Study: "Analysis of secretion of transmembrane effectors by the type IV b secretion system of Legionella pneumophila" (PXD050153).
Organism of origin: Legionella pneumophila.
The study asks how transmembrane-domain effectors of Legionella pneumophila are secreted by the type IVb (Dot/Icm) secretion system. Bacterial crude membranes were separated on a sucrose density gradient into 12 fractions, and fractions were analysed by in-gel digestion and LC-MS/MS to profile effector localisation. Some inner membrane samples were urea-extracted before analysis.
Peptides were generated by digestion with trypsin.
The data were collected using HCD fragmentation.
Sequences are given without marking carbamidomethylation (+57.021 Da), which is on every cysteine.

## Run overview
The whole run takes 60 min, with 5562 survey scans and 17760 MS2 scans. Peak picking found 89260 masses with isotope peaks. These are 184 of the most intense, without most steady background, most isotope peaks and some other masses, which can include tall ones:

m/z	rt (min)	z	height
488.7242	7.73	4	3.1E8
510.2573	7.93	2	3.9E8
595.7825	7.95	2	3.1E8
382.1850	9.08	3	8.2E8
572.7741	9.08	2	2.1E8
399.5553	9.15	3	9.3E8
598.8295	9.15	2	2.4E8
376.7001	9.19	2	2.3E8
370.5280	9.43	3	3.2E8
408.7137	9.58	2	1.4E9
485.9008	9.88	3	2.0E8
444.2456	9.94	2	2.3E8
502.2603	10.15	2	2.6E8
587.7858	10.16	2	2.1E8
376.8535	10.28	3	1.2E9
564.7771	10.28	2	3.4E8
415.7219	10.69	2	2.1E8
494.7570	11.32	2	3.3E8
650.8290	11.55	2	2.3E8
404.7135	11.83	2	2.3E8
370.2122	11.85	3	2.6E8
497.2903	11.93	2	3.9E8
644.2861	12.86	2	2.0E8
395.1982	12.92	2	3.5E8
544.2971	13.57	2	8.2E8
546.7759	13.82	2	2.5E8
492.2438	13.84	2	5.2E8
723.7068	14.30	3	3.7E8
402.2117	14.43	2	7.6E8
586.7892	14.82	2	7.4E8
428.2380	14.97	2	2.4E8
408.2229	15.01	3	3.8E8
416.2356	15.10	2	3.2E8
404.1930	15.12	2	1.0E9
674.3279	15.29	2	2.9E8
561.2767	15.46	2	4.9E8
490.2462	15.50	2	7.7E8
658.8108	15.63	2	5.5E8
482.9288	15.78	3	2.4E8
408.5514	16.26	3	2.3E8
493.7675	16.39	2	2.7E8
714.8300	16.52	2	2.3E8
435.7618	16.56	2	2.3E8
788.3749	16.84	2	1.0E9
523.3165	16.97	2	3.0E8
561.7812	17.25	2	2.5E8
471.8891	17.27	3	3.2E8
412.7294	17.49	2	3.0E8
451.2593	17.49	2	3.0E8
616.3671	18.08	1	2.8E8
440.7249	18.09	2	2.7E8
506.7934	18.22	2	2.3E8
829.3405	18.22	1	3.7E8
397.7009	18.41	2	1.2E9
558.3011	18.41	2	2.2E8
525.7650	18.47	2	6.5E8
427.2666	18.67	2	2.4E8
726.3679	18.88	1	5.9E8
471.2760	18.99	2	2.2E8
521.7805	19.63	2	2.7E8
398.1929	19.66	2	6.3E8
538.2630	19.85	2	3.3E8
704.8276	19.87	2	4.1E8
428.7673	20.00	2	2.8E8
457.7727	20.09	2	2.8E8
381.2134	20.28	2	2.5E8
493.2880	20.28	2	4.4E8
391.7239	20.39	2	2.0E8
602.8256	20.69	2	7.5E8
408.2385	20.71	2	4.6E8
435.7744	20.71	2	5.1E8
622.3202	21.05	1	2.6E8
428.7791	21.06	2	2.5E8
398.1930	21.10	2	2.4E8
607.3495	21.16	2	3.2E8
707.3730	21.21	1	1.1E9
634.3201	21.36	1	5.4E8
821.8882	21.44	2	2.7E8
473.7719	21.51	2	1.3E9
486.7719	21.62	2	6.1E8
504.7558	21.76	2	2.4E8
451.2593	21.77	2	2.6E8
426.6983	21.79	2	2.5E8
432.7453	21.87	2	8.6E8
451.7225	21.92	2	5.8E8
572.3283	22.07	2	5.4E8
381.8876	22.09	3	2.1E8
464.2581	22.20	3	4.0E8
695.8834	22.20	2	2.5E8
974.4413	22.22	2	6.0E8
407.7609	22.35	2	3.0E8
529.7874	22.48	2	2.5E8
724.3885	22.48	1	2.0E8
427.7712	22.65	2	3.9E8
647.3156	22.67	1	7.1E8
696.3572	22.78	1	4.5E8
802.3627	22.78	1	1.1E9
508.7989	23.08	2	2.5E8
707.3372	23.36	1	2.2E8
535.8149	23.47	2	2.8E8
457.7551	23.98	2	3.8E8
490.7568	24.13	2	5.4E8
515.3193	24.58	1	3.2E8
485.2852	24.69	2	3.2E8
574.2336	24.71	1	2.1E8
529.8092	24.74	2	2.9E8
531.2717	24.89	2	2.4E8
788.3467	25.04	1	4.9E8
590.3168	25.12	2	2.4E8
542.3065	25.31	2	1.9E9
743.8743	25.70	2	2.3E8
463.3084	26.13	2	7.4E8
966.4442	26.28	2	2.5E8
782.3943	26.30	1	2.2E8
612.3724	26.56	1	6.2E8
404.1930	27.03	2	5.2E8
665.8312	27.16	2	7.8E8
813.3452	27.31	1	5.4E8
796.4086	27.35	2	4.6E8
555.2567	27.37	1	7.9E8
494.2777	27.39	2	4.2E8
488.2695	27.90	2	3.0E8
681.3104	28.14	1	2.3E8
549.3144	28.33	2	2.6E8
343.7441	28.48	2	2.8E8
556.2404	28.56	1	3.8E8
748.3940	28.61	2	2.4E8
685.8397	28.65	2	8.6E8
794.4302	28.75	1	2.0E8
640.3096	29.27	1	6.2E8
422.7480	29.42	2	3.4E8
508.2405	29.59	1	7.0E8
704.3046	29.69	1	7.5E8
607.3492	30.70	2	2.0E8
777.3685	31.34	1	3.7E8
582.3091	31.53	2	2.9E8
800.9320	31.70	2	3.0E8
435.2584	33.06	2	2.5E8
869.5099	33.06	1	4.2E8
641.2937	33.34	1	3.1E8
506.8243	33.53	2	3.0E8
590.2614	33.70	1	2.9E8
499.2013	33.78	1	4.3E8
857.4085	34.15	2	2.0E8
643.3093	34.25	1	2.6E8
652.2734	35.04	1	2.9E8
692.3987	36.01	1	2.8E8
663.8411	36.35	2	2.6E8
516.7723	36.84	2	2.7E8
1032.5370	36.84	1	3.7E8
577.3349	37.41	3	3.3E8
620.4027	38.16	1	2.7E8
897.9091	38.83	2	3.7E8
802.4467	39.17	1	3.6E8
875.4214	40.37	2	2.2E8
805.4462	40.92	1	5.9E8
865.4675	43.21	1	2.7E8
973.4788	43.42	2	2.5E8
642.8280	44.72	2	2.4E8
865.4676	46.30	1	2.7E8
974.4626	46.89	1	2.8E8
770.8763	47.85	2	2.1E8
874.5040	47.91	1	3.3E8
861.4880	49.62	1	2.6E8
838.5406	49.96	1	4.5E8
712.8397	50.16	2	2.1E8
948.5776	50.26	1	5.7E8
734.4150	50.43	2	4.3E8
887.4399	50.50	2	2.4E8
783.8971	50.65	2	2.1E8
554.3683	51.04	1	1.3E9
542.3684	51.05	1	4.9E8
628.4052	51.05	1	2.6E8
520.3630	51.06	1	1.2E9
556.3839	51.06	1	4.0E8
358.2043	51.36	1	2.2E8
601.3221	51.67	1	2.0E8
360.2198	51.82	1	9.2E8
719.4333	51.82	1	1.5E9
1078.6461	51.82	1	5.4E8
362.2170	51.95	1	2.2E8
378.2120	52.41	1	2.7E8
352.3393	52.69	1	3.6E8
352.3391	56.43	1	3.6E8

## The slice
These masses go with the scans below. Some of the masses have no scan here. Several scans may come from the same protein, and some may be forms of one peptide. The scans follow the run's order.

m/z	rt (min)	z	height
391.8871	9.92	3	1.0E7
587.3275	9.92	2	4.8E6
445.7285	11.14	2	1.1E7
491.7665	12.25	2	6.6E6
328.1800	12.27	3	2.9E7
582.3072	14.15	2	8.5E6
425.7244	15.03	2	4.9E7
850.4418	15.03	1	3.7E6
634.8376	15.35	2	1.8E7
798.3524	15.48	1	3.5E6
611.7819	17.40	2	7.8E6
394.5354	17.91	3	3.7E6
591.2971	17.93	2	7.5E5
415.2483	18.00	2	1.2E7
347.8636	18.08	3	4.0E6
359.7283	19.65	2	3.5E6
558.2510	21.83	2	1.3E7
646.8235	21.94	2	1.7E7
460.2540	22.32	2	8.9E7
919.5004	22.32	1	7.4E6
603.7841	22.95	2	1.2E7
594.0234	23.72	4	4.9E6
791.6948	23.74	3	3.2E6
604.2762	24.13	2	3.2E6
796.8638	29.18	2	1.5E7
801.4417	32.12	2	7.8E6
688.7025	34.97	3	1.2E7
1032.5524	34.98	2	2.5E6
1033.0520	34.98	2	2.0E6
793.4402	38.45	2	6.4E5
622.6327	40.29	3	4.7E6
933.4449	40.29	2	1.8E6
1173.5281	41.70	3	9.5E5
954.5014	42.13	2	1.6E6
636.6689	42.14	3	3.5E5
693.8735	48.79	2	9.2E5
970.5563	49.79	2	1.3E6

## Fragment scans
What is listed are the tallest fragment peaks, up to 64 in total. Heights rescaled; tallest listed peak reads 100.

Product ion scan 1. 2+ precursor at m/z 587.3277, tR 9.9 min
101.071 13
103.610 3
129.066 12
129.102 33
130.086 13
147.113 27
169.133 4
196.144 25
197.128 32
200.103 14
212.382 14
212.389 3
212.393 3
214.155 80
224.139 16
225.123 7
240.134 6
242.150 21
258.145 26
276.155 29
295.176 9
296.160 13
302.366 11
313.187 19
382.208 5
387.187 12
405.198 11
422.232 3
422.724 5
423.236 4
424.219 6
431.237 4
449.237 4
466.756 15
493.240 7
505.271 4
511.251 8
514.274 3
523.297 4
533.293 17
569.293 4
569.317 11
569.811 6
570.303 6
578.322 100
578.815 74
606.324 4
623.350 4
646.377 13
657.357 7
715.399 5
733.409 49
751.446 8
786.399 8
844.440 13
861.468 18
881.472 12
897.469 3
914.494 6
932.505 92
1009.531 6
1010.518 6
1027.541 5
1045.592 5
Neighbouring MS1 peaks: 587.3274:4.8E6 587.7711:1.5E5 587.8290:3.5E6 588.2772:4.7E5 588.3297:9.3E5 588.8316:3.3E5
Possible peptides: {"QIAQSLKEEK": 0.99}
Peak labels: y1 147.113 | y2 276.155 | y3 405.198 | y4 533.293 | y5 646.377 | y6 733.409 | y7 861.468 | y7++ 431.237 | y8 932.505 | y8++ 466.756 | y9 1045.592 | y9++ 523.297 | b2 242.150 | b3 313.187 | b9 1027.541 | b9++ 514.274 | y1-H2O 129.102 | y1-NH3 130.086 | y2-H2O 258.145 | y3-H2O 387.187 | y6-H2O 715.399 | y7-NH3 844.440 | y7-H2O++ 422.232 | y7-NH3++ 422.724 | y8-H2O 914.494 | b2-H2O 224.139 | b2-NH3 225.123 | b3-H2O 295.176 | b3-NH3 296.160 | b4-H2O 423.236 | b4-NH3 424.219 | b5-NH3 511.251 | b6-H2O 623.350 | b7-H2O 751.446 | b8-NH3 881.472 | b9-H2O 1009.531 | b9-NH3 1010.518 | b9-H2O++ 505.271 | a1 101.071 | a2 214.155 | p-H2O++ 578.322 | p-NH3++ 578.815 | int. AQ 200.103

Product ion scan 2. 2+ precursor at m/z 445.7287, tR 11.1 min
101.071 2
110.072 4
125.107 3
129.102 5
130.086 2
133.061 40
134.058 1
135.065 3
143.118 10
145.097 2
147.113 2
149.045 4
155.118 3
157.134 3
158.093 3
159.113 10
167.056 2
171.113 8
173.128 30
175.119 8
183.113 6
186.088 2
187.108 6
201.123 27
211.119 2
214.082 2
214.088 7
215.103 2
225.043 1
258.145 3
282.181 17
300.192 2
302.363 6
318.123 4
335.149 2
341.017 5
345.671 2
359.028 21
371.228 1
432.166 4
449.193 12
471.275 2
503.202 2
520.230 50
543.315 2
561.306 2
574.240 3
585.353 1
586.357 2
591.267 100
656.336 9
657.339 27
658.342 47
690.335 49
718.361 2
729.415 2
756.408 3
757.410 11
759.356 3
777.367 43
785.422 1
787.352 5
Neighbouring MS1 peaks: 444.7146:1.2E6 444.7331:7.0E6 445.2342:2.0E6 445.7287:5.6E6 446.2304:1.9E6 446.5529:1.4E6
Possible peptides: {"LSVAANCR": 0.99}
Peak labels: y1 175.119 | y2 335.149 | y3 449.193 | y4 520.230 | y5 591.267 | y6 690.335 | y6++ 345.671 | y7 777.367 | b2 201.123 | b3 300.192 | b4 371.228 | y1-NH3 158.093 | y2-NH3 318.123 | y3-NH3 432.166 | y4-NH3 503.202 | y5-NH3 574.240 | y7-H2O 759.356 | b2-H2O 183.113 | b3-H2O 282.181 | a2 173.128 | int. VA-CO 143.118 | int. SV-CO 159.113 | int. VA 171.113 | int. AN 186.088 | int. SV 187.108 | int. SVA 258.145

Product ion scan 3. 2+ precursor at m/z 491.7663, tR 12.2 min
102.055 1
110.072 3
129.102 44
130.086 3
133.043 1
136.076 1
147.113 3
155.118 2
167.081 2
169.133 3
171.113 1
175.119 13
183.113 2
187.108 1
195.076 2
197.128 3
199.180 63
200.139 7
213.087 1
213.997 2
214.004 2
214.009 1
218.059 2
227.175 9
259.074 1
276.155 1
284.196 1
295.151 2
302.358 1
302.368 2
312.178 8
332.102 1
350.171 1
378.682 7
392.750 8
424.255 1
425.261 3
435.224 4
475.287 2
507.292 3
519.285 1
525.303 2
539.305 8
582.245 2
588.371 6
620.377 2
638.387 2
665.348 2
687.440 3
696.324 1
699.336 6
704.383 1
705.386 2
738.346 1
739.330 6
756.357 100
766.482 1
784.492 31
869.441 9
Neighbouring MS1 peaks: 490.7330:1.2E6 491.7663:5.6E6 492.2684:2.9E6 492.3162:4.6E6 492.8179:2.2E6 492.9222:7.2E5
Possible peptides: {"LIGCNIHR": 0.99}
Peak labels: y1 175.119 | y2 312.178 | y3 425.261 | y4 539.305 | y5 699.336 | y5++ 350.171 | y6 756.357 | y6++ 378.682 | y7 869.441 | y7++ 435.224 | b2 227.175 | b3 284.196 | y2-NH3 295.151 | y6-NH3 739.330 | a2 199.180 | int. IG 171.113 | int. GC 218.059 | int. GCN 332.102 | imm(H) 110.072 | imm(C(cam)) 133.043

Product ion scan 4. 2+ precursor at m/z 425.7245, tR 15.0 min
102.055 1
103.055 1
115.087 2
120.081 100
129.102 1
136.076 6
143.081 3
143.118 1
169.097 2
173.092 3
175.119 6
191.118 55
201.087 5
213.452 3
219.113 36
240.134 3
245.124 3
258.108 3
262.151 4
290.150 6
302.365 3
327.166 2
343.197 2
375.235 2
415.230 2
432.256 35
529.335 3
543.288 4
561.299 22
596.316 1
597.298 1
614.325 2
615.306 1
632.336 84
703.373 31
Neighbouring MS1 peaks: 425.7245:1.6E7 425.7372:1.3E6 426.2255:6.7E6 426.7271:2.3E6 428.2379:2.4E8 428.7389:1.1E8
Possible peptides: {"FAAEGISR": 0.99}
Peak labels: y1 175.119 | y2 262.151 | y3 375.235 | y4 432.256 | y5 561.299 | y6 632.336 | y7 703.373 | b2 219.113 | b3 290.150 | y2-NH3 245.124 | y4-NH3 415.230 | y5-H2O 543.288 | y6-H2O 614.325 | y6-NH3 615.306 | a2 191.118 | int. AA-CO 115.087 | int. AA 143.081 | int. AE-CO 173.092 | int. AE 201.087 | int. AEG 258.108 | imm(E) 102.055 | imm(F) 120.081

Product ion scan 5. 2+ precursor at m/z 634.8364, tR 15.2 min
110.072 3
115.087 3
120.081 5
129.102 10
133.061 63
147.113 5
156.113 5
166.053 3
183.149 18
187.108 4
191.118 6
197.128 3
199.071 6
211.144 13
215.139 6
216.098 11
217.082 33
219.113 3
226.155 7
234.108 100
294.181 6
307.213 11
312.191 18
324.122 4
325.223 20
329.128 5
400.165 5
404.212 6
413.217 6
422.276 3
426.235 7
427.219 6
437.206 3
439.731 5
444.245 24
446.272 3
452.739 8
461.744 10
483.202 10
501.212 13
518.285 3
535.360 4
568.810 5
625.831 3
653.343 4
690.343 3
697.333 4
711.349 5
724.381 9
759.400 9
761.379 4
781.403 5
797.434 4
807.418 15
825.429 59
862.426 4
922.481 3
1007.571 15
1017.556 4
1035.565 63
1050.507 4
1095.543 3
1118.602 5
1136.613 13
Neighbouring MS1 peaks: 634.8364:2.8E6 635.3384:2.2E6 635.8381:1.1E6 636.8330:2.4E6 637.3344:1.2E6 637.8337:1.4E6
Possible peptides: {"KPVPACATPITN": 0.99}
Peak labels: y1 133.061 | y2 234.108 | y4 444.245 | b2 226.155 | b3 325.223 | b4 422.276 | b6 653.343 | b7 724.381 | b8 825.429 | b8++ 413.217 | b9 922.481 | b9++ 461.744 | b10 1035.565 | b10++ 518.285 | b11 1136.613 | b11++ 568.810 | y2-H2O 216.098 | y2-NH3 217.082 | y4-H2O 426.235 | y4-NH3 427.219 | b3-H2O 307.213 | b8-H2O 807.418 | b8-H2O++ 404.212 | b9-H2O++ 452.739 | b10-H2O 1017.556 | b11-H2O 1118.602 | a8 797.434 | a10 1007.571 | p-H2O++ 625.831 | int. PI-CO 183.149 | int. PV 197.128 | int. PI 211.144 | int. IT 215.139 | int. PVP 294.181 | int. TPI 312.191 | int. PAC 329.128 | int. PACA 400.165 | int. PACAT 501.212

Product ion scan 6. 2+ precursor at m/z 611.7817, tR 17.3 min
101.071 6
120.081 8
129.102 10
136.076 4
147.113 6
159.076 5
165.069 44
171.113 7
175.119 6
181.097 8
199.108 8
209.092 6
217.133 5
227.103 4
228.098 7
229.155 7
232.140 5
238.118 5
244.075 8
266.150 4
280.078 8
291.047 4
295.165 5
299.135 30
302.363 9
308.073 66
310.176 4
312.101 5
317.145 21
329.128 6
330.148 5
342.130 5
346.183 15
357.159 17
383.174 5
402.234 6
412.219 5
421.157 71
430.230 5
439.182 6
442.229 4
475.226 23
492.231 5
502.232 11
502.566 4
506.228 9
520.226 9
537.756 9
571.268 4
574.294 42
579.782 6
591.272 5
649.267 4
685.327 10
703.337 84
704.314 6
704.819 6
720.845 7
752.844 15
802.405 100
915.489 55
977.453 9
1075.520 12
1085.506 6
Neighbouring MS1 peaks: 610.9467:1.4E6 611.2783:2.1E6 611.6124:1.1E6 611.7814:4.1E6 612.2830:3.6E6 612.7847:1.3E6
Possible peptides: {"M(+15.99)CLVEVENGR": 0.99}
Peak labels: y1 175.119 | y2 232.140 | y3 346.183 | y4 475.226 | y5 574.294 | y6 703.337 | y7 802.405 | y8 915.489 | y9 1075.520 | b2 308.073 | b3 421.157 | b4 520.226 | b5 649.267 | y6-H2O 685.327 | b2-CH4SO 244.075 | b3-CH4SO 357.159 | a2 280.078 | a4 492.231 | p-CH4SO++ 579.782 | int. CLVE 502.232

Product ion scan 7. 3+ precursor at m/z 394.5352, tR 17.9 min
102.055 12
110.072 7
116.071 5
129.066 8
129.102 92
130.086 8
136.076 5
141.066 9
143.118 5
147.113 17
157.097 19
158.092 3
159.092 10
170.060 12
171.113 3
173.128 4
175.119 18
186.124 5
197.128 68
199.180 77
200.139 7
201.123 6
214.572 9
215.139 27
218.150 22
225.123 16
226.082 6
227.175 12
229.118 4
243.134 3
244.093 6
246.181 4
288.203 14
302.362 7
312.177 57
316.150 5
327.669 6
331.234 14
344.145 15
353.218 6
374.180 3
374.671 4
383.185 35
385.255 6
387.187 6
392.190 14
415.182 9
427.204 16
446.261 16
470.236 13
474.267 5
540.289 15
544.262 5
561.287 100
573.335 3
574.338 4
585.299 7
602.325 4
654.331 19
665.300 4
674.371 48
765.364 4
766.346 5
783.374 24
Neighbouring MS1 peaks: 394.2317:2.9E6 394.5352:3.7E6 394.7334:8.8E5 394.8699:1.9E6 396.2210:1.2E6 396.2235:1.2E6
Possible peptides: {"ELGVQ(+0.98)NLDHR": 0.99}
Peak labels: y1 175.119 | y2 312.177 | y3 427.204 | y4 540.289 | y5 654.331 | y5++ 327.669 | y6 783.374 | y6++ 392.190 | y8++ 470.236 | b2 243.134 | y1-NH3 158.092 | y6-H2O 765.364 | y6-NH3 766.346 | y6-H2O++ 383.185 | b2-H2O 225.123 | a1 102.055 | a2 215.139 | imm(H) 110.072

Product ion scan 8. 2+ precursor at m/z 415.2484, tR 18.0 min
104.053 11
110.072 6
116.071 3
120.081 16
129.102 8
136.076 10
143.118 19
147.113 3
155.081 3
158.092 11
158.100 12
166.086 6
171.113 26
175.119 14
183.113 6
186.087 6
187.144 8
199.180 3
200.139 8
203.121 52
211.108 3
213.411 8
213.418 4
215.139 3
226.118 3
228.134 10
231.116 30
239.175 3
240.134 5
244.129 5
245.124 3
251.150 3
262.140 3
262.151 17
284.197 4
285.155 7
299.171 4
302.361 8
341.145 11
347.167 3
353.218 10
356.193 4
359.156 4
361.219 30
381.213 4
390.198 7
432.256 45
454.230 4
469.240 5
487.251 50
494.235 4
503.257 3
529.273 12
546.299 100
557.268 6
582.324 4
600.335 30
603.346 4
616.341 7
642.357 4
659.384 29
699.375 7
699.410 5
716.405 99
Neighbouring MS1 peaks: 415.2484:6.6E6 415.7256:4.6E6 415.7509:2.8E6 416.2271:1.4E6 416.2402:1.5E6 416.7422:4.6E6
Possible peptides: {"LGLNAVSR": 0.99}
Peak labels: y1 175.119 | y2 262.151 | y3 361.219 | y4 432.256 | y5 546.299 | y6 659.384 | y7 716.405 | b2 171.113 | b3 284.197 | y1-NH3 158.092 | y2-NH3 245.124 | y5-NH3 529.273 | y6-NH3 642.357 | y7-NH3 699.375 | b4-NH3 381.213 | a2 143.118 | int. NA 186.087 | int. LN-CO 200.139 | int. LN 228.134 | int. GLN 285.155 | int. LNA 299.171 | int. GLNA 356.193

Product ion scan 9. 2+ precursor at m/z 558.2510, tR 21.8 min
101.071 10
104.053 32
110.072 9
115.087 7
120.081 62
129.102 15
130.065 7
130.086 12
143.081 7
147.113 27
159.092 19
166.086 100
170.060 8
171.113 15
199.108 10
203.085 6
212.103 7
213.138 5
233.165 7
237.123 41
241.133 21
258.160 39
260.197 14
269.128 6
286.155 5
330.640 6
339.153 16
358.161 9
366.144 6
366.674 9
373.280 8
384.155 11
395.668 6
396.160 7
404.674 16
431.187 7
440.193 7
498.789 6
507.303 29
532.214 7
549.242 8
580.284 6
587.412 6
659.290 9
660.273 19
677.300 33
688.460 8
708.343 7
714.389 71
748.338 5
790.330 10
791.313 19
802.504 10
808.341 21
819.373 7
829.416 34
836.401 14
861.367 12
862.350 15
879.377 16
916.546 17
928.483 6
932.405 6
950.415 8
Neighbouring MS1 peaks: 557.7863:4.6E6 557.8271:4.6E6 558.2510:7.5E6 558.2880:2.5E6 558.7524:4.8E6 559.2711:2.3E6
Possible peptides: {"QHGPEQMAAF": 0.99}
Peak labels: y1 166.086 | y2 237.123 | b5 549.242 | b6 677.300 | b6++ 339.153 | b7 808.341 | b7++ 404.674 | b8 879.377 | b8++ 440.193 | b9 950.415 | b5-NH3 532.214 | b6-H2O 659.290 | b6-NH3 660.273 | b6-NH3++ 330.640 | b7-H2O 790.330 | b7-NH3 791.313 | b7-H2O++ 395.668 | b7-NH3++ 396.160 | b8-H2O 861.367 | b8-NH3 862.350 | b8-H2O++ 431.187 | b9-H2O 932.405 | a1 101.071 | int. AA-CO 115.087 | int. AA 143.081 | int. MA 203.085 | imm(M) 104.053 | imm(H) 110.072 | imm(F) 120.081

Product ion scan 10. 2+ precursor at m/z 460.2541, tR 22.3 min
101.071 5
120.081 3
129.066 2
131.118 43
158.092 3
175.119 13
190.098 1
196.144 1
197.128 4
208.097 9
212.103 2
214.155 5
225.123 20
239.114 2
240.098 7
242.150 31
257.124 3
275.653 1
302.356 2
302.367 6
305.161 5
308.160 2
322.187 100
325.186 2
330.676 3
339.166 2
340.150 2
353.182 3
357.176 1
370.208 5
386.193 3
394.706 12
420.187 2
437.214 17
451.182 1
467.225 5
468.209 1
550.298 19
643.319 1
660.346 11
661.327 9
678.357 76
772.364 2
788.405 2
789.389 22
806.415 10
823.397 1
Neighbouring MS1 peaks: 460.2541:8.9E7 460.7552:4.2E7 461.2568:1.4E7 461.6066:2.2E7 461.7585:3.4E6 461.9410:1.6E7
Possible peptides: {"LQQIDFR": 0.99}
Peak labels: y1 175.119 | y2 322.187 | y3 437.214 | y4 550.298 | y4++ 275.653 | y5 678.357 | y6 806.415 | b2 242.150 | b3 370.208 | y1-NH3 158.092 | y2-NH3 305.161 | y3-NH3 420.187 | y5-H2O 660.346 | y5-NH3 661.327 | y5-H2O++ 330.676 | y6-H2O 788.405 | y6-NH3 789.389 | y6-H2O++ 394.706 | b2-NH3 225.123 | b3-NH3 353.182 | a2 214.155 | int. QQ 257.124 | int. QID 357.176 | imm(Q) 101.071 | imm(F) 120.081

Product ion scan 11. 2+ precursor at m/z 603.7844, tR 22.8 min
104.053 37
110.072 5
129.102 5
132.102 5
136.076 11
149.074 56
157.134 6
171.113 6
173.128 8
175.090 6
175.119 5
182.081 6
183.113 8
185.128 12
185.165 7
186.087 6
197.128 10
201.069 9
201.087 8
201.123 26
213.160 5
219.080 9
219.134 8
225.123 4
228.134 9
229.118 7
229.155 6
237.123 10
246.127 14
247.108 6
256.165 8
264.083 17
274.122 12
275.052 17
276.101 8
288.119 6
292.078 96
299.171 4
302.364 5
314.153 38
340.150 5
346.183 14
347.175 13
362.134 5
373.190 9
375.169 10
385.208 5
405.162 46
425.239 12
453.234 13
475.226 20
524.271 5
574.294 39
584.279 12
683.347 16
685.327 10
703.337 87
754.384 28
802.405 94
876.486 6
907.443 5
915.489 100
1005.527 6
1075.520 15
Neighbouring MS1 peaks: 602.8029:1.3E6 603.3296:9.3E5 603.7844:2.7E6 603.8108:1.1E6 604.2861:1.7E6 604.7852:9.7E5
Relative to scan 6, the neutral mass is about 15.99 Da lighter. Shared peaks include scan 6's y1, y3, y4, y5, y6, y7, y8 and y9. Moved by the same mass: scan 6's b2 to 292.078, b3 to 405.162.
Possible peptides: {"MCLVEVENGR": 0.99}
Peak labels: y1 175.119 | y3 346.183 | y4 475.226 | y5 574.294 | y6 703.337 | y7 802.405 | y8 915.489 | y9 1075.520 | b2 292.078 | b3 405.162 | y6-H2O 685.327 | a2 264.083 | int. LV-CO 185.165 | int. VE-CO 201.123 | int. LV 213.160 | int. VE 229.118 | int. CL-CO 246.127 | int. CL 274.122 | int. CLV 373.190 | imm(M) 104.053

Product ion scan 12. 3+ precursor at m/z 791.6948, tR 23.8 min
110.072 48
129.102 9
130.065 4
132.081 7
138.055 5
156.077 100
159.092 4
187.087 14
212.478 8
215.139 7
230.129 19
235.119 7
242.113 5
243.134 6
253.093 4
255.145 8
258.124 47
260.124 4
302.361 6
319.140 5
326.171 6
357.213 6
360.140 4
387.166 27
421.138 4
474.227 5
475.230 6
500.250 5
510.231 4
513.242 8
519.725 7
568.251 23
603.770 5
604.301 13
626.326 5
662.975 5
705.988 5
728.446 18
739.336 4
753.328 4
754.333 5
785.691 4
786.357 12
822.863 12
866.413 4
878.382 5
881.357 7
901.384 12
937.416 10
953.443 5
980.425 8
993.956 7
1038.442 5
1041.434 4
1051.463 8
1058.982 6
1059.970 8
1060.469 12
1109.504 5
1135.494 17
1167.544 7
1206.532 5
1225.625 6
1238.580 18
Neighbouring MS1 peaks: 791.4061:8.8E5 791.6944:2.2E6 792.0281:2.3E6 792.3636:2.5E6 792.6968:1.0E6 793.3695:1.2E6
Possible peptides: {"AWELTQHDSVAPHDCLGSNVH": 0.99}
Peak labels: y1 156.077 | y2 255.145 | y5 513.242 | y6 626.326 | y7 786.357 | y8 901.384 | y9 1038.442 | y9++ 519.725 | y10 1135.494 | y10++ 568.251 | y11 1206.532 | y11++ 603.770 | y14++ 754.333 | y15++ 822.863 | y17++ 937.416 | y18++ 993.956 | y18+++ 662.975 | y19+++ 705.988 | b2 258.124 | b3 387.166 | b4 500.250 | b7 866.413 | b10 1167.544 | b11 1238.580 | b19++ 1059.970 | b20++ 1109.504 | y16-NH3++ 878.382 | a2 230.129 | p-H2O+++ 785.691 | int. LT 215.139 | int. PH 235.119 | int. EL 243.134 | int. HD 253.093 | imm(H) 110.072 | imm(W) 159.092 | b19++ 13C 1060.469

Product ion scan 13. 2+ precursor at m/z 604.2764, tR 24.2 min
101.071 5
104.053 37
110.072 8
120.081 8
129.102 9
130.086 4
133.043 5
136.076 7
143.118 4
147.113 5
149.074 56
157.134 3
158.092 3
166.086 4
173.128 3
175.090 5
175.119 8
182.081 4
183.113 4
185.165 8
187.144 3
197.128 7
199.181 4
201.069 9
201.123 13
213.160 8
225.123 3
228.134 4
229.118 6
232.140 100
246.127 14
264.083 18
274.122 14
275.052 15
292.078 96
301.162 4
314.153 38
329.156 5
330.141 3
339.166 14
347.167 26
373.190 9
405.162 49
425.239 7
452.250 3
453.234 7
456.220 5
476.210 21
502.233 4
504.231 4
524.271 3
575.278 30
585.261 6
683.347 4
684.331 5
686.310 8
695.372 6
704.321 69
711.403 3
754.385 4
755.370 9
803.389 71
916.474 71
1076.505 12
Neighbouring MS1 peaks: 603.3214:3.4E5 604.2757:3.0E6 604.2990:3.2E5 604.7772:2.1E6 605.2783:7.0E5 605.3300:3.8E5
Compared with scan 11, the neutral mass is about 0.98 Da heavier. Recurring here: that scan's b2, b3 and y1. Shifted by that mass: scan 11's y3 to 347.167, y4 to 476.210, y5 to 575.278, y6 to 704.321, y7 to 803.389.
Possible peptides: {"MCLVEVEN(+0.98)GR": 0.99}
Peak labels: y1 175.119 | y2 232.140 | y3 347.167 | y4 476.210 | y5 575.278 | y6 704.321 | y7 803.389 | y8 916.474 | y9 1076.505 | b2 292.078 | b3 405.162 | b4 504.231 | y1-NH3 158.092 | y3-H2O 329.156 | y3-NH3 330.141 | y6-H2O 686.310 | a2 264.083 | int. LV-CO 185.165 | int. VE-CO 201.123 | int. LV 213.160 | int. VE 229.118 | int. CL-CO 246.127 | int. CL 274.122 | int. CLV 373.190 | int. CLVE 502.233 | imm(M) 104.053 | imm(C(cam)) 133.043

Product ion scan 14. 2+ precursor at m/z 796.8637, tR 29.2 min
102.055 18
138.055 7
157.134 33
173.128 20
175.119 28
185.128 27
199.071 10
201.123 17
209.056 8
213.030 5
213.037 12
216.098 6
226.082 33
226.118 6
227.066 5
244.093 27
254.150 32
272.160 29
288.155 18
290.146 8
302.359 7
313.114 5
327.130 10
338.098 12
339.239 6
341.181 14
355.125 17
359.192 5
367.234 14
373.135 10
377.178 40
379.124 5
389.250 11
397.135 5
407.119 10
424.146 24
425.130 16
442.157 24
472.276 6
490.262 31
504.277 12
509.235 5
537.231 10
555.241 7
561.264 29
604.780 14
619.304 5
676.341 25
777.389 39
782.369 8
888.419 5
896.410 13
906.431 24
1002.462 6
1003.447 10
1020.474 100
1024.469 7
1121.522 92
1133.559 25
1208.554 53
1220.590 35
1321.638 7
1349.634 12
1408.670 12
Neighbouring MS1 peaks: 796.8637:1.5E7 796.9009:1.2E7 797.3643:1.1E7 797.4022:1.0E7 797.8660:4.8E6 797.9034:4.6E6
Possible peptides: {"ENESINETWLSDR": 0.99}
Peak labels: y1 175.119 | y2 290.146 | y3 377.178 | y4 490.262 | y5 676.341 | y6 777.389 | y7 906.431 | y8 1020.474 | y9 1133.559 | y10 1220.590 | y11 1349.634 | b2 244.093 | b3 373.135 | y7-H2O 888.419 | y8-H2O 1002.462 | y8-NH3 1003.447 | b2-H2O 226.082 | b2-NH3 227.066 | b3-H2O 355.125 | b4-H2O 442.157 | b5-H2O 555.241 | a1 102.055 | a2 216.098 | int. SI-CO 173.128 | int. SI 201.123

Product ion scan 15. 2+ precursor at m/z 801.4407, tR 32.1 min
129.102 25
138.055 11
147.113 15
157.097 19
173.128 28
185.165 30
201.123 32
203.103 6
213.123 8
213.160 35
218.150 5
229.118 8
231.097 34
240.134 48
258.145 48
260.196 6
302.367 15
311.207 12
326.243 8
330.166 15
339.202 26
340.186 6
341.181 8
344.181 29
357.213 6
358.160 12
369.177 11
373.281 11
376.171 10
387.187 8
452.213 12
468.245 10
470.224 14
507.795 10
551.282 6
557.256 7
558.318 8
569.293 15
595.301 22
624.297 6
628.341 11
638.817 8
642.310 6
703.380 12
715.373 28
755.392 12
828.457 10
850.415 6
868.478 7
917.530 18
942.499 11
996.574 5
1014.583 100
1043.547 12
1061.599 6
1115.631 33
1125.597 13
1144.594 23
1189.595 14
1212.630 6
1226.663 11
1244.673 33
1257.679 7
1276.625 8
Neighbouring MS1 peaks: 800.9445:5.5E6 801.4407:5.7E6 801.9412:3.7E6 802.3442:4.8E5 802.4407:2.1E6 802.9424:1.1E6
Possible peptides: {"VIISPLEM(+15.99)PM(+15.99)QLAK": 0.90}
Peak labels: y1 147.113 | y2 218.150 | y6 703.380 | y7 850.415 | y10 1189.595 | y10++ 595.301 | y11 1276.625 | y11++ 638.817 | b2 213.160 | b3 326.243 | y1-H2O 129.102 | y2-NH3 201.123 | y10-CH4SO 1125.597 | y11-CH4SO 1212.630 | a2 185.165

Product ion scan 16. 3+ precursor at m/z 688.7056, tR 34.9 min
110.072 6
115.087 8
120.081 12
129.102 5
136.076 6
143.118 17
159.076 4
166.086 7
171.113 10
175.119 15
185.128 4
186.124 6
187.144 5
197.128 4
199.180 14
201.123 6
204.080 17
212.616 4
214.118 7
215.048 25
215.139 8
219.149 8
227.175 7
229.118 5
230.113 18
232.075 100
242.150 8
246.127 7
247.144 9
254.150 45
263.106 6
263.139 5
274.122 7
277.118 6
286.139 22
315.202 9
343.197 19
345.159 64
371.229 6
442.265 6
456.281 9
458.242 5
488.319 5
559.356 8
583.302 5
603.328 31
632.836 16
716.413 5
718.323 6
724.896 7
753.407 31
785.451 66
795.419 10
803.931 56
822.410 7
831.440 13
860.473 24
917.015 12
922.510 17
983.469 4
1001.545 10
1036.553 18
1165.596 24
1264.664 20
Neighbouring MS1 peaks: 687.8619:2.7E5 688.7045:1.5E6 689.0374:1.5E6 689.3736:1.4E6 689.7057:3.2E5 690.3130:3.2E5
Possible peptides: {"ACLITGAIVENHPEASLLR": 0.99}
Peak labels: y1 175.119 | y4 488.319 | y5 559.356 | y7 785.451 | y8 922.510 | y9 1036.553 | y10 1165.596 | y10++ 583.302 | y11 1264.664 | y11++ 632.836 | y13++ 724.896 | y14++ 753.407 | y15++ 803.931 | y16++ 860.473 | y17++ 917.015 | b2 232.075 | b3 345.159 | b4 458.242 | y15-NH3++ 795.419 | a2 204.080 | int. TG 159.076 | int. AI 185.128 | int. IT-CO 187.144 | int. IT-H2O 197.128 | int. LI-CO 199.180 | int. SL 201.123 | int. IT 215.139 | int. LI 227.175 | int. VE 229.118 | int. TGA 230.113 | int. GAI 242.150 | int. CL-CO 246.127 | int. CL 274.122 | int. ITGA 343.197 | imm(H) 110.072

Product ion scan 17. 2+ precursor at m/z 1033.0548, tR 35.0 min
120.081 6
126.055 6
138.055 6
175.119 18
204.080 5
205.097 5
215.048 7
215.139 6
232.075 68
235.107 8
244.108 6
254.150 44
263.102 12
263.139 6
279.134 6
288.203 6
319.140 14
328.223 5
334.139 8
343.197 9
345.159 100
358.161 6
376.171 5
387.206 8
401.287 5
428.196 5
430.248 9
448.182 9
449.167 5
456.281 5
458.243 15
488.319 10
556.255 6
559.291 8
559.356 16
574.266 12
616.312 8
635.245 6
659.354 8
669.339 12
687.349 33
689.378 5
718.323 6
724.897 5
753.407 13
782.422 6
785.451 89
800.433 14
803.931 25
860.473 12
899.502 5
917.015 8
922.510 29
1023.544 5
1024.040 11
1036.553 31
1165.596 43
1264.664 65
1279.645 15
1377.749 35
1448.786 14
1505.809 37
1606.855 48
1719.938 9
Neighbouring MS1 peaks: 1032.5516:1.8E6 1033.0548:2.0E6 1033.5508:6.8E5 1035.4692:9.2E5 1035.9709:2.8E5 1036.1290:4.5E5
Possible peptides: {"ACLITGAIVENHPEASLLR via the M+1 peak": 0.99}
Peak labels: y1 175.119 | y2 288.203 | y3 401.287 | y4 488.319 | y5 559.356 | y7 785.451 | y8 922.510 | y9 1036.553 | y10 1165.596 | y11 1264.664 | y12 1377.749 | y12++ 689.378 | y13 1448.786 | y13++ 724.897 | y14 1505.809 | y14++ 753.407 | y15 1606.855 | y15++ 803.931 | y16 1719.938 | y16++ 860.473 | y17++ 917.015 | b2 232.075 | b3 345.159 | b4 458.243 | b5 559.291 | b6 616.312 | b7 687.349 | b8 800.433 | b9 899.502 | b12 1279.645 | b7-H2O 669.339 | b8-H2O 782.422 | a2 204.080 | a4 430.248 | a7 659.354 | p-H2O++ 1023.544 | p-NH3++ 1024.040 | int. IT 215.139 | int. LIT 328.223 | int. ITGA 343.197 | int. CLI 387.206

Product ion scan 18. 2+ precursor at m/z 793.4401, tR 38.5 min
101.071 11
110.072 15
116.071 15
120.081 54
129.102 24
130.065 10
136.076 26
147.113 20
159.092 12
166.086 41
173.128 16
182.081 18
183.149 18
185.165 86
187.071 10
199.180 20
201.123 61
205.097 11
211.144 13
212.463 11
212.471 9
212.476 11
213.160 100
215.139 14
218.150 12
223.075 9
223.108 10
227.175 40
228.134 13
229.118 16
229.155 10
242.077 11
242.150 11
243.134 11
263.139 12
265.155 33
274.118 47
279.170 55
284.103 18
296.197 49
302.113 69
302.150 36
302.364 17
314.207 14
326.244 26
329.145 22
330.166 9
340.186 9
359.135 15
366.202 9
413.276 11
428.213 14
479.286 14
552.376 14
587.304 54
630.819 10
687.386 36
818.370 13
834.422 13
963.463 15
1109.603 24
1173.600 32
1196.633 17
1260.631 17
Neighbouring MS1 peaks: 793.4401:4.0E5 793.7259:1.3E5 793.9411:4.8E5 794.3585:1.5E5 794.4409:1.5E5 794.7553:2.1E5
Compared with scan 15, the neutral mass is about 16.00 Da lighter. The peaks in common include scan 15's b2, b3, y1 and y2. Moved by the same mass, divided by the ion's charge: scan 15's y6 to 687.386, y7 to 834.422, y10 to 1173.600, y10++ to 587.304, y11 to 1260.631.
Possible peptides: {"VIISPLEM(+15.99)PMQLAK": 0.99}
Peak labels: y1 147.113 | y2 218.150 | y6 687.386 | y7 834.422 | y8 963.463 | y10 1173.600 | y10++ 587.304 | y11 1260.631 | y11++ 630.819 | b2 213.160 | b3 326.244 | b4 413.276 | y1-H2O 129.102 | y2-NH3 201.123 | y3-NH3 314.207 | y10-CH4SO 1109.603 | y11-CH4SO 1196.633 | a2 185.165 | int. PLE 340.186 | imm(Q) 101.071

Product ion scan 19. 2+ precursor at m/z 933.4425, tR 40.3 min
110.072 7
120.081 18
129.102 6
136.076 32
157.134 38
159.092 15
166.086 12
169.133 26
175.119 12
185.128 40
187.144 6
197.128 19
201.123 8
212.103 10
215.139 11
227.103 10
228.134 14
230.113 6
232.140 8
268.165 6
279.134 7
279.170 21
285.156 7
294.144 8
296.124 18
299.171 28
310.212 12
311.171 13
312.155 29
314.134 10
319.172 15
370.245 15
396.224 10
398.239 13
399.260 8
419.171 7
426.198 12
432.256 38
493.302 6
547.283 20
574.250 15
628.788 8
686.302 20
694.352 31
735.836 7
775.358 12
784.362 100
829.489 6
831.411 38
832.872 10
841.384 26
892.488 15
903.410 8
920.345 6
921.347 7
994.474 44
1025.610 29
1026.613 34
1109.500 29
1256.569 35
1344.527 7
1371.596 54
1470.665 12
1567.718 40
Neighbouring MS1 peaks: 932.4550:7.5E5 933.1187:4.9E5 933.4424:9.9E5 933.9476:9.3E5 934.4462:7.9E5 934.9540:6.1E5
Possible peptides: {"ALNPVDFDYHFDLSGR": 0.99}
Peak labels: y1 175.119 | y2 232.140 | y3 319.172 | y4 432.256 | y5 547.283 | y6 694.352 | y7 831.411 | y8 994.474 | y9 1109.500 | y10 1256.569 | y10++ 628.788 | y11 1371.596 | y11++ 686.302 | y12 1470.665 | y12++ 735.836 | y13 1567.718 | y13++ 784.362 | y14++ 841.384 | b2 185.128 | b3 299.171 | b4 396.224 | y13-H2O++ 775.358 | y14-NH3++ 832.872 | a2 157.134 | int. PV-CO 169.133 | int. PV 197.128 | int. LS 201.123 | int. NP 212.103 | int. LN 228.134 | int. NPV 311.171 | int. PVD 312.155 | int. NPVD 426.198 | int. PVDFD 574.250 | imm(H) 110.072 | imm(F) 120.081 | imm(Y) 136.076

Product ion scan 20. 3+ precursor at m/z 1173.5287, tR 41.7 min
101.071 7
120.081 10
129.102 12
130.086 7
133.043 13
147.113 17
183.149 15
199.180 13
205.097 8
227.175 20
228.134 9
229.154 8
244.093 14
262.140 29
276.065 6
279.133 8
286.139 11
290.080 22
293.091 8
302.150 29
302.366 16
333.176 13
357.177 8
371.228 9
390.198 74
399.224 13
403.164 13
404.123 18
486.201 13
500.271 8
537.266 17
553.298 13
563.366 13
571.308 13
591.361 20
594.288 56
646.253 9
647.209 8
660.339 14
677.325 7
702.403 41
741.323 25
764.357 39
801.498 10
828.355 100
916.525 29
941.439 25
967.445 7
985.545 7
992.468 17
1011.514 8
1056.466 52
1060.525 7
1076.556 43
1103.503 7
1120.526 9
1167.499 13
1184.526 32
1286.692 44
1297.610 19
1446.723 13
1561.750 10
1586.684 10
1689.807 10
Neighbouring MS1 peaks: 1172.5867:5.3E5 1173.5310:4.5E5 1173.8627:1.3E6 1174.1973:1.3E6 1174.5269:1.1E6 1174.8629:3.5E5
Possible peptides: {"LLINHPLDCPICDQGGECELQDISM(+15.99)GFGADK": 0.99}
Peak labels: y1 147.113 | y2 262.140 | y3 333.176 | y4 390.198 | y5 537.266 | y6 594.288 | y7 741.323 | y8 828.355 | y9 941.439 | y10 1056.466 | y11 1184.526 | y12 1297.610 | y14 1586.684 | b2 227.175 | b5 591.361 | b7 801.498 | b8 916.525 | b9 1076.556 | b11 1286.692 | b12 1446.723 | b13 1561.750 | b14 1689.807 | y1-H2O 129.102 | y1-NH3 130.086 | y7-CH4SO 677.325 | y8-CH4SO 764.357 | y10-CH4SO 992.468 | y11-CH4SO 1120.526 | y11-NH3 1167.499 | a2 199.180 | a5 563.366 | int. GF 205.097 | int. IN 228.134 | int. DQ 244.093 | int. DC 276.065 | int. EC 290.080 | int. LQD 357.177 | int. CEL 403.164 | int. CDQ 404.123 | int. PLDC 486.201 | imm(Q) 101.071 | imm(F) 120.081 | imm(C(cam)) 133.043

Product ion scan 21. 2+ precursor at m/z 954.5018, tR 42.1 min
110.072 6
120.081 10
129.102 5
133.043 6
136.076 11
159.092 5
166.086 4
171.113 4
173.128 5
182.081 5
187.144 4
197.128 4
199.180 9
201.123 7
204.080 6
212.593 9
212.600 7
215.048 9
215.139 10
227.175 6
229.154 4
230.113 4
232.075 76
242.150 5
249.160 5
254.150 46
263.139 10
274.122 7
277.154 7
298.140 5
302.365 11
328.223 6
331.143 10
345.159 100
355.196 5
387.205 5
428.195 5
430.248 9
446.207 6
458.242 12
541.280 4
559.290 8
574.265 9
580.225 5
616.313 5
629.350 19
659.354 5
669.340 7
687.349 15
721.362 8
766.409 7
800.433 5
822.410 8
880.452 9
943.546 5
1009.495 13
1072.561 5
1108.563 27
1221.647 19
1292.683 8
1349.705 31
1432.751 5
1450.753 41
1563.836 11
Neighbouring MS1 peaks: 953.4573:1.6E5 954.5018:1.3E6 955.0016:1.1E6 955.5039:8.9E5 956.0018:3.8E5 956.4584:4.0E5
Compared with scan 16, this peptide measures about 156.11 Da lighter. Recurring here: scan 16's b2, b3 and b4. Shifted by that mass: that scan's y7 to 629.350 (y6 here), y8 to 766.409 (y7 here), y9 to 880.452 (y8 here), y10 to 1009.495 (y9 here), y11 to 1108.563 (y10 here).
Possible peptides: {"ACLITGAIVENHPEASLL": 0.99}
Peak labels: y6 629.350 | y7 766.409 | y8 880.452 | y9 1009.495 | y10 1108.563 | y11 1221.647 | y12 1292.683 | y13 1349.705 | y14 1450.753 | y15 1563.836 | b2 232.075 | b3 345.159 | b4 458.242 | b5 559.290 | b6 616.313 | b7 687.349 | b8 800.433 | y2-H2O 227.175 | y14-H2O 1432.751 | b5-H2O 541.280 | b7-H2O 669.340 | a2 204.080 | a4 430.248 | a7 659.354 | int. SL-CO 173.128 | int. IT-CO 187.144 | int. IT-H2O 197.128 | int. SL 201.123 | int. IT 215.139 | int. TGA 230.113 | int. GAI 242.150 | int. CL 274.122 | int. PEA 298.140 | int. LIT 328.223 | int. CLI 387.205 | imm(H) 110.072 | imm(C(cam)) 133.043

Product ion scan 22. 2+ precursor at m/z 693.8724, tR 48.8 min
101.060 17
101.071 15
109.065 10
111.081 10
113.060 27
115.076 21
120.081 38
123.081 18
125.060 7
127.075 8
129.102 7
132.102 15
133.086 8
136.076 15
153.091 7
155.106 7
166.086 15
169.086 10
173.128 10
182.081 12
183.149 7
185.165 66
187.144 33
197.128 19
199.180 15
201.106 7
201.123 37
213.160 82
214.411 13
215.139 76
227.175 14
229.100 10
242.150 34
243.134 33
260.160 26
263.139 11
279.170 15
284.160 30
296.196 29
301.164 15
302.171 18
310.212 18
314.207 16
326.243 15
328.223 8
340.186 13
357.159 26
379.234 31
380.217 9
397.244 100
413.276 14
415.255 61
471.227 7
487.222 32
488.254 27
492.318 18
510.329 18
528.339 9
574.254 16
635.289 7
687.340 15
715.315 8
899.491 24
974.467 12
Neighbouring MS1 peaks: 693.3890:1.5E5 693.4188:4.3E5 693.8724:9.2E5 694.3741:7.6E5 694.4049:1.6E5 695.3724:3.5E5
Against scan 18, this peptide measures about 199.14 Da lighter. Recurring here: that scan's b2, b3 and b4. Moved by the same mass: scan 18's y6 to 488.254 (y4 here), y7 to 635.289 (y5 here), y10 to 974.467 (y8 here).
Possible peptides: {"VIISPLEM(+15.99)PMQL": 0.99}
Peak labels: y1 132.102 | y2 260.160 | y4 488.254 | y5 635.289 | y8 974.467 | b2 213.160 | b3 326.243 | b4 413.276 | b5 510.329 | b8 899.491 | y2-H2O 242.150 | y2-NH3 243.134 | y4-NH3 471.227 | b5-H2O 492.318 | a2 185.165 | int. IIS-H2O 296.196 | int. IIS 314.207 | int. PLE 340.186 | int. PMQ 357.159 | int. PLEM(+15.99) 487.222 | int. PLEM(+15.99)PM 715.315 | imm(Q) 101.071

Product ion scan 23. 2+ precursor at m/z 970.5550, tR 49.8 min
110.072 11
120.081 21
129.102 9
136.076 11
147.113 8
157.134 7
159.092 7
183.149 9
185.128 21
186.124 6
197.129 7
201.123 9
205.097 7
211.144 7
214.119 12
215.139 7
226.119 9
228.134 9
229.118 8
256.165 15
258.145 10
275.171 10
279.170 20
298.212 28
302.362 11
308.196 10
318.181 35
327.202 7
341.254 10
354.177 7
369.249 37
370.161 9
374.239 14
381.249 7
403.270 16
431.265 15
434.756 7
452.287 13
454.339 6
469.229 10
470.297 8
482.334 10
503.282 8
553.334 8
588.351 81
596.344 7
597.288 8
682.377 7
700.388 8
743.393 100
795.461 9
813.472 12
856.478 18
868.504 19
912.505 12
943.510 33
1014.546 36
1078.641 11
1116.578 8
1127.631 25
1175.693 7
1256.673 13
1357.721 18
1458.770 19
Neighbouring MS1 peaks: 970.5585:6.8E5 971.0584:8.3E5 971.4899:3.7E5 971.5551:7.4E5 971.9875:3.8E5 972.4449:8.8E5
Possible peptides: {"LALALTTELASLPE(+14.02)EVQK": 0.85}
Peak labels: y1 147.113 | y2 275.171 | y3 374.239 | y4 503.282 | y6 743.393 | y7 856.478 | y8 943.510 | y9 1014.546 | y10 1127.631 | y11 1256.673 | y12 1357.721 | y13 1458.770 | b2 185.128 | b3 298.212 | b4 369.249 | b5 482.334 | b8 813.472 | y1-H2O 129.102 | y2-NH3 258.145 | b8-H2O 795.461 | a2 157.134 | a4 341.254 | a5 454.339 | int. LP-CO 183.149 | int. LT-H2O 197.129 | int. SL 201.123 | int. LP 211.144 | int. LT 215.139 | int. VQ 228.134 | int. EV 229.118 | int. ALA 256.165 | int. PE(+14.02)E 370.161 | int. PE(+14.02)EV 469.229 | int. PE(+14.02)EVQ 597.288

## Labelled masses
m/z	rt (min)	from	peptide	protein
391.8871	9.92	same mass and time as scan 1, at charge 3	QIAQSLKEEK	NADH-quinone oxidoreductase (A0AAN5PEI8)
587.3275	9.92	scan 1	QIAQSLKEEK	NADH-quinone oxidoreductase (A0AAN5PEI8)
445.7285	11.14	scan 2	LSVAANCR	NADH-quinone oxidoreductase (A0AAN5PEI8)
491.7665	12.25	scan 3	LIGCNIHR	NADH-quinone oxidoreductase (A0AAN5PEI8)
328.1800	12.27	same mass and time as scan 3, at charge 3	LIGCNIHR	NADH-quinone oxidoreductase (A0AAN5PEI8)
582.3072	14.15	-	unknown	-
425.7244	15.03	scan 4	FAAEGISR	NADH-quinone oxidoreductase (A0AAN5PEI8)
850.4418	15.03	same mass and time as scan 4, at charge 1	FAAEGISR	NADH-quinone oxidoreductase (A0AAN5PEI8)
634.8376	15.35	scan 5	KPVPACATPITN	NADH-quinone oxidoreductase (A0AAN5PEI8)
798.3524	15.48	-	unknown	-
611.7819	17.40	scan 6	M(+15.99)CLVEVENGR	NADH-quinone oxidoreductase (A0AAN5PEI8)
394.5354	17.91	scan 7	ELGVQ(+0.98)NLDHR	NADH-quinone oxidoreductase (A0AAN5PEI8)
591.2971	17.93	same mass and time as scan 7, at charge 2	ELGVQ(+0.98)NLDHR	NADH-quinone oxidoreductase (A0AAN5PEI8)
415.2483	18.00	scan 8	LGLNAVSR	NADH-quinone oxidoreductase (A0AAN5PEI8)
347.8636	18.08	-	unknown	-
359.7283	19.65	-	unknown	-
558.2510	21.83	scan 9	QHGPEQMAAF	NADH-quinone oxidoreductase (A0AAN5PEI8)
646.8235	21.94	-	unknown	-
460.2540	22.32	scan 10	LQQIDFR	NADH-quinone oxidoreductase (A0AAN5PEI8)
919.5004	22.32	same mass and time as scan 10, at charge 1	LQQIDFR	NADH-quinone oxidoreductase (A0AAN5PEI8)
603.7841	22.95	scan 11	MCLVEVENGR	NADH-quinone oxidoreductase (A0AAN5PEI8)
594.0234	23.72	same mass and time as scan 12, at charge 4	AWELTQHDSVAPHDCLGSNVH	NADH-quinone oxidoreductase (A0AAN5PEI8)
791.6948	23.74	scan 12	AWELTQHDSVAPHDCLGSNVH	NADH-quinone oxidoreductase (A0AAN5PEI8)
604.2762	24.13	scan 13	MCLVEVEN(+0.98)GR	NADH-quinone oxidoreductase (A0AAN5PEI8)
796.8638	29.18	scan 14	ENESINETWLSDR	NADH-quinone oxidoreductase (A0AAN5PEI8)
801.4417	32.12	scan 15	VIISPLEM(+15.99)PM(+15.99)QLAK	NADH-quinone oxidoreductase (A0AAN5PEI8)
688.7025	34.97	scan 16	ACLITGAIVENHPEASLLR	NADH-quinone oxidoreductase (A0AAN5PEI8)
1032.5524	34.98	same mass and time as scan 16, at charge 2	ACLITGAIVENHPEASLLR	NADH-quinone oxidoreductase (A0AAN5PEI8)
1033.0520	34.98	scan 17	ACLITGAIVENHPEASLLR via the M+1 peak	NADH-quinone oxidoreductase (A0AAN5PEI8)
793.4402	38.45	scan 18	VIISPLEM(+15.99)PMQLAK	NADH-quinone oxidoreductase (A0AAN5PEI8)
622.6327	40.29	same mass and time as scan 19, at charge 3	ALNPVDFDYHFDLSGR	NADH-quinone oxidoreductase (A0AAN5PEI8)
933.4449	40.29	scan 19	ALNPVDFDYHFDLSGR	NADH-quinone oxidoreductase (A0AAN5PEI8)
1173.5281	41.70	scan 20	LLINHPLDCPICDQGGECELQDISM(+15.99)GFGADK	NADH-quinone oxidoreductase (A0AAN5PEI8)
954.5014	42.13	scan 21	ACLITGAIVENHPEASLL	NADH-quinone oxidoreductase (A0AAN5PEI8)
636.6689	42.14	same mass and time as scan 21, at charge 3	ACLITGAIVENHPEASLL	NADH-quinone oxidoreductase (A0AAN5PEI8)
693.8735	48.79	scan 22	VIISPLEM(+15.99)PMQL	NADH-quinone oxidoreductase (A0AAN5PEI8)
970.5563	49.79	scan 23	LALALTTELASLPE(+14.02)EVQK	NADH-quinone oxidoreductase (A0AAN5PEI8)

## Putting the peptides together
- Scans 1, 2, 3, 4, 5, 6, 7, 8, 9, 10, 11, 12, 13, 14, 15, 16, 17, 18, 19, 20, 21, 22 and 23: 19 peptides of NADH-quinone oxidoreductase (JBJ86_04390, A0AAN5PEI8). These scans cover residues 39-68, 90-120, 212-232, 247-259, 265-272, 295-302, 306-315, 334-350, 376-383, 404-451 and 464-492 of its 783 residues.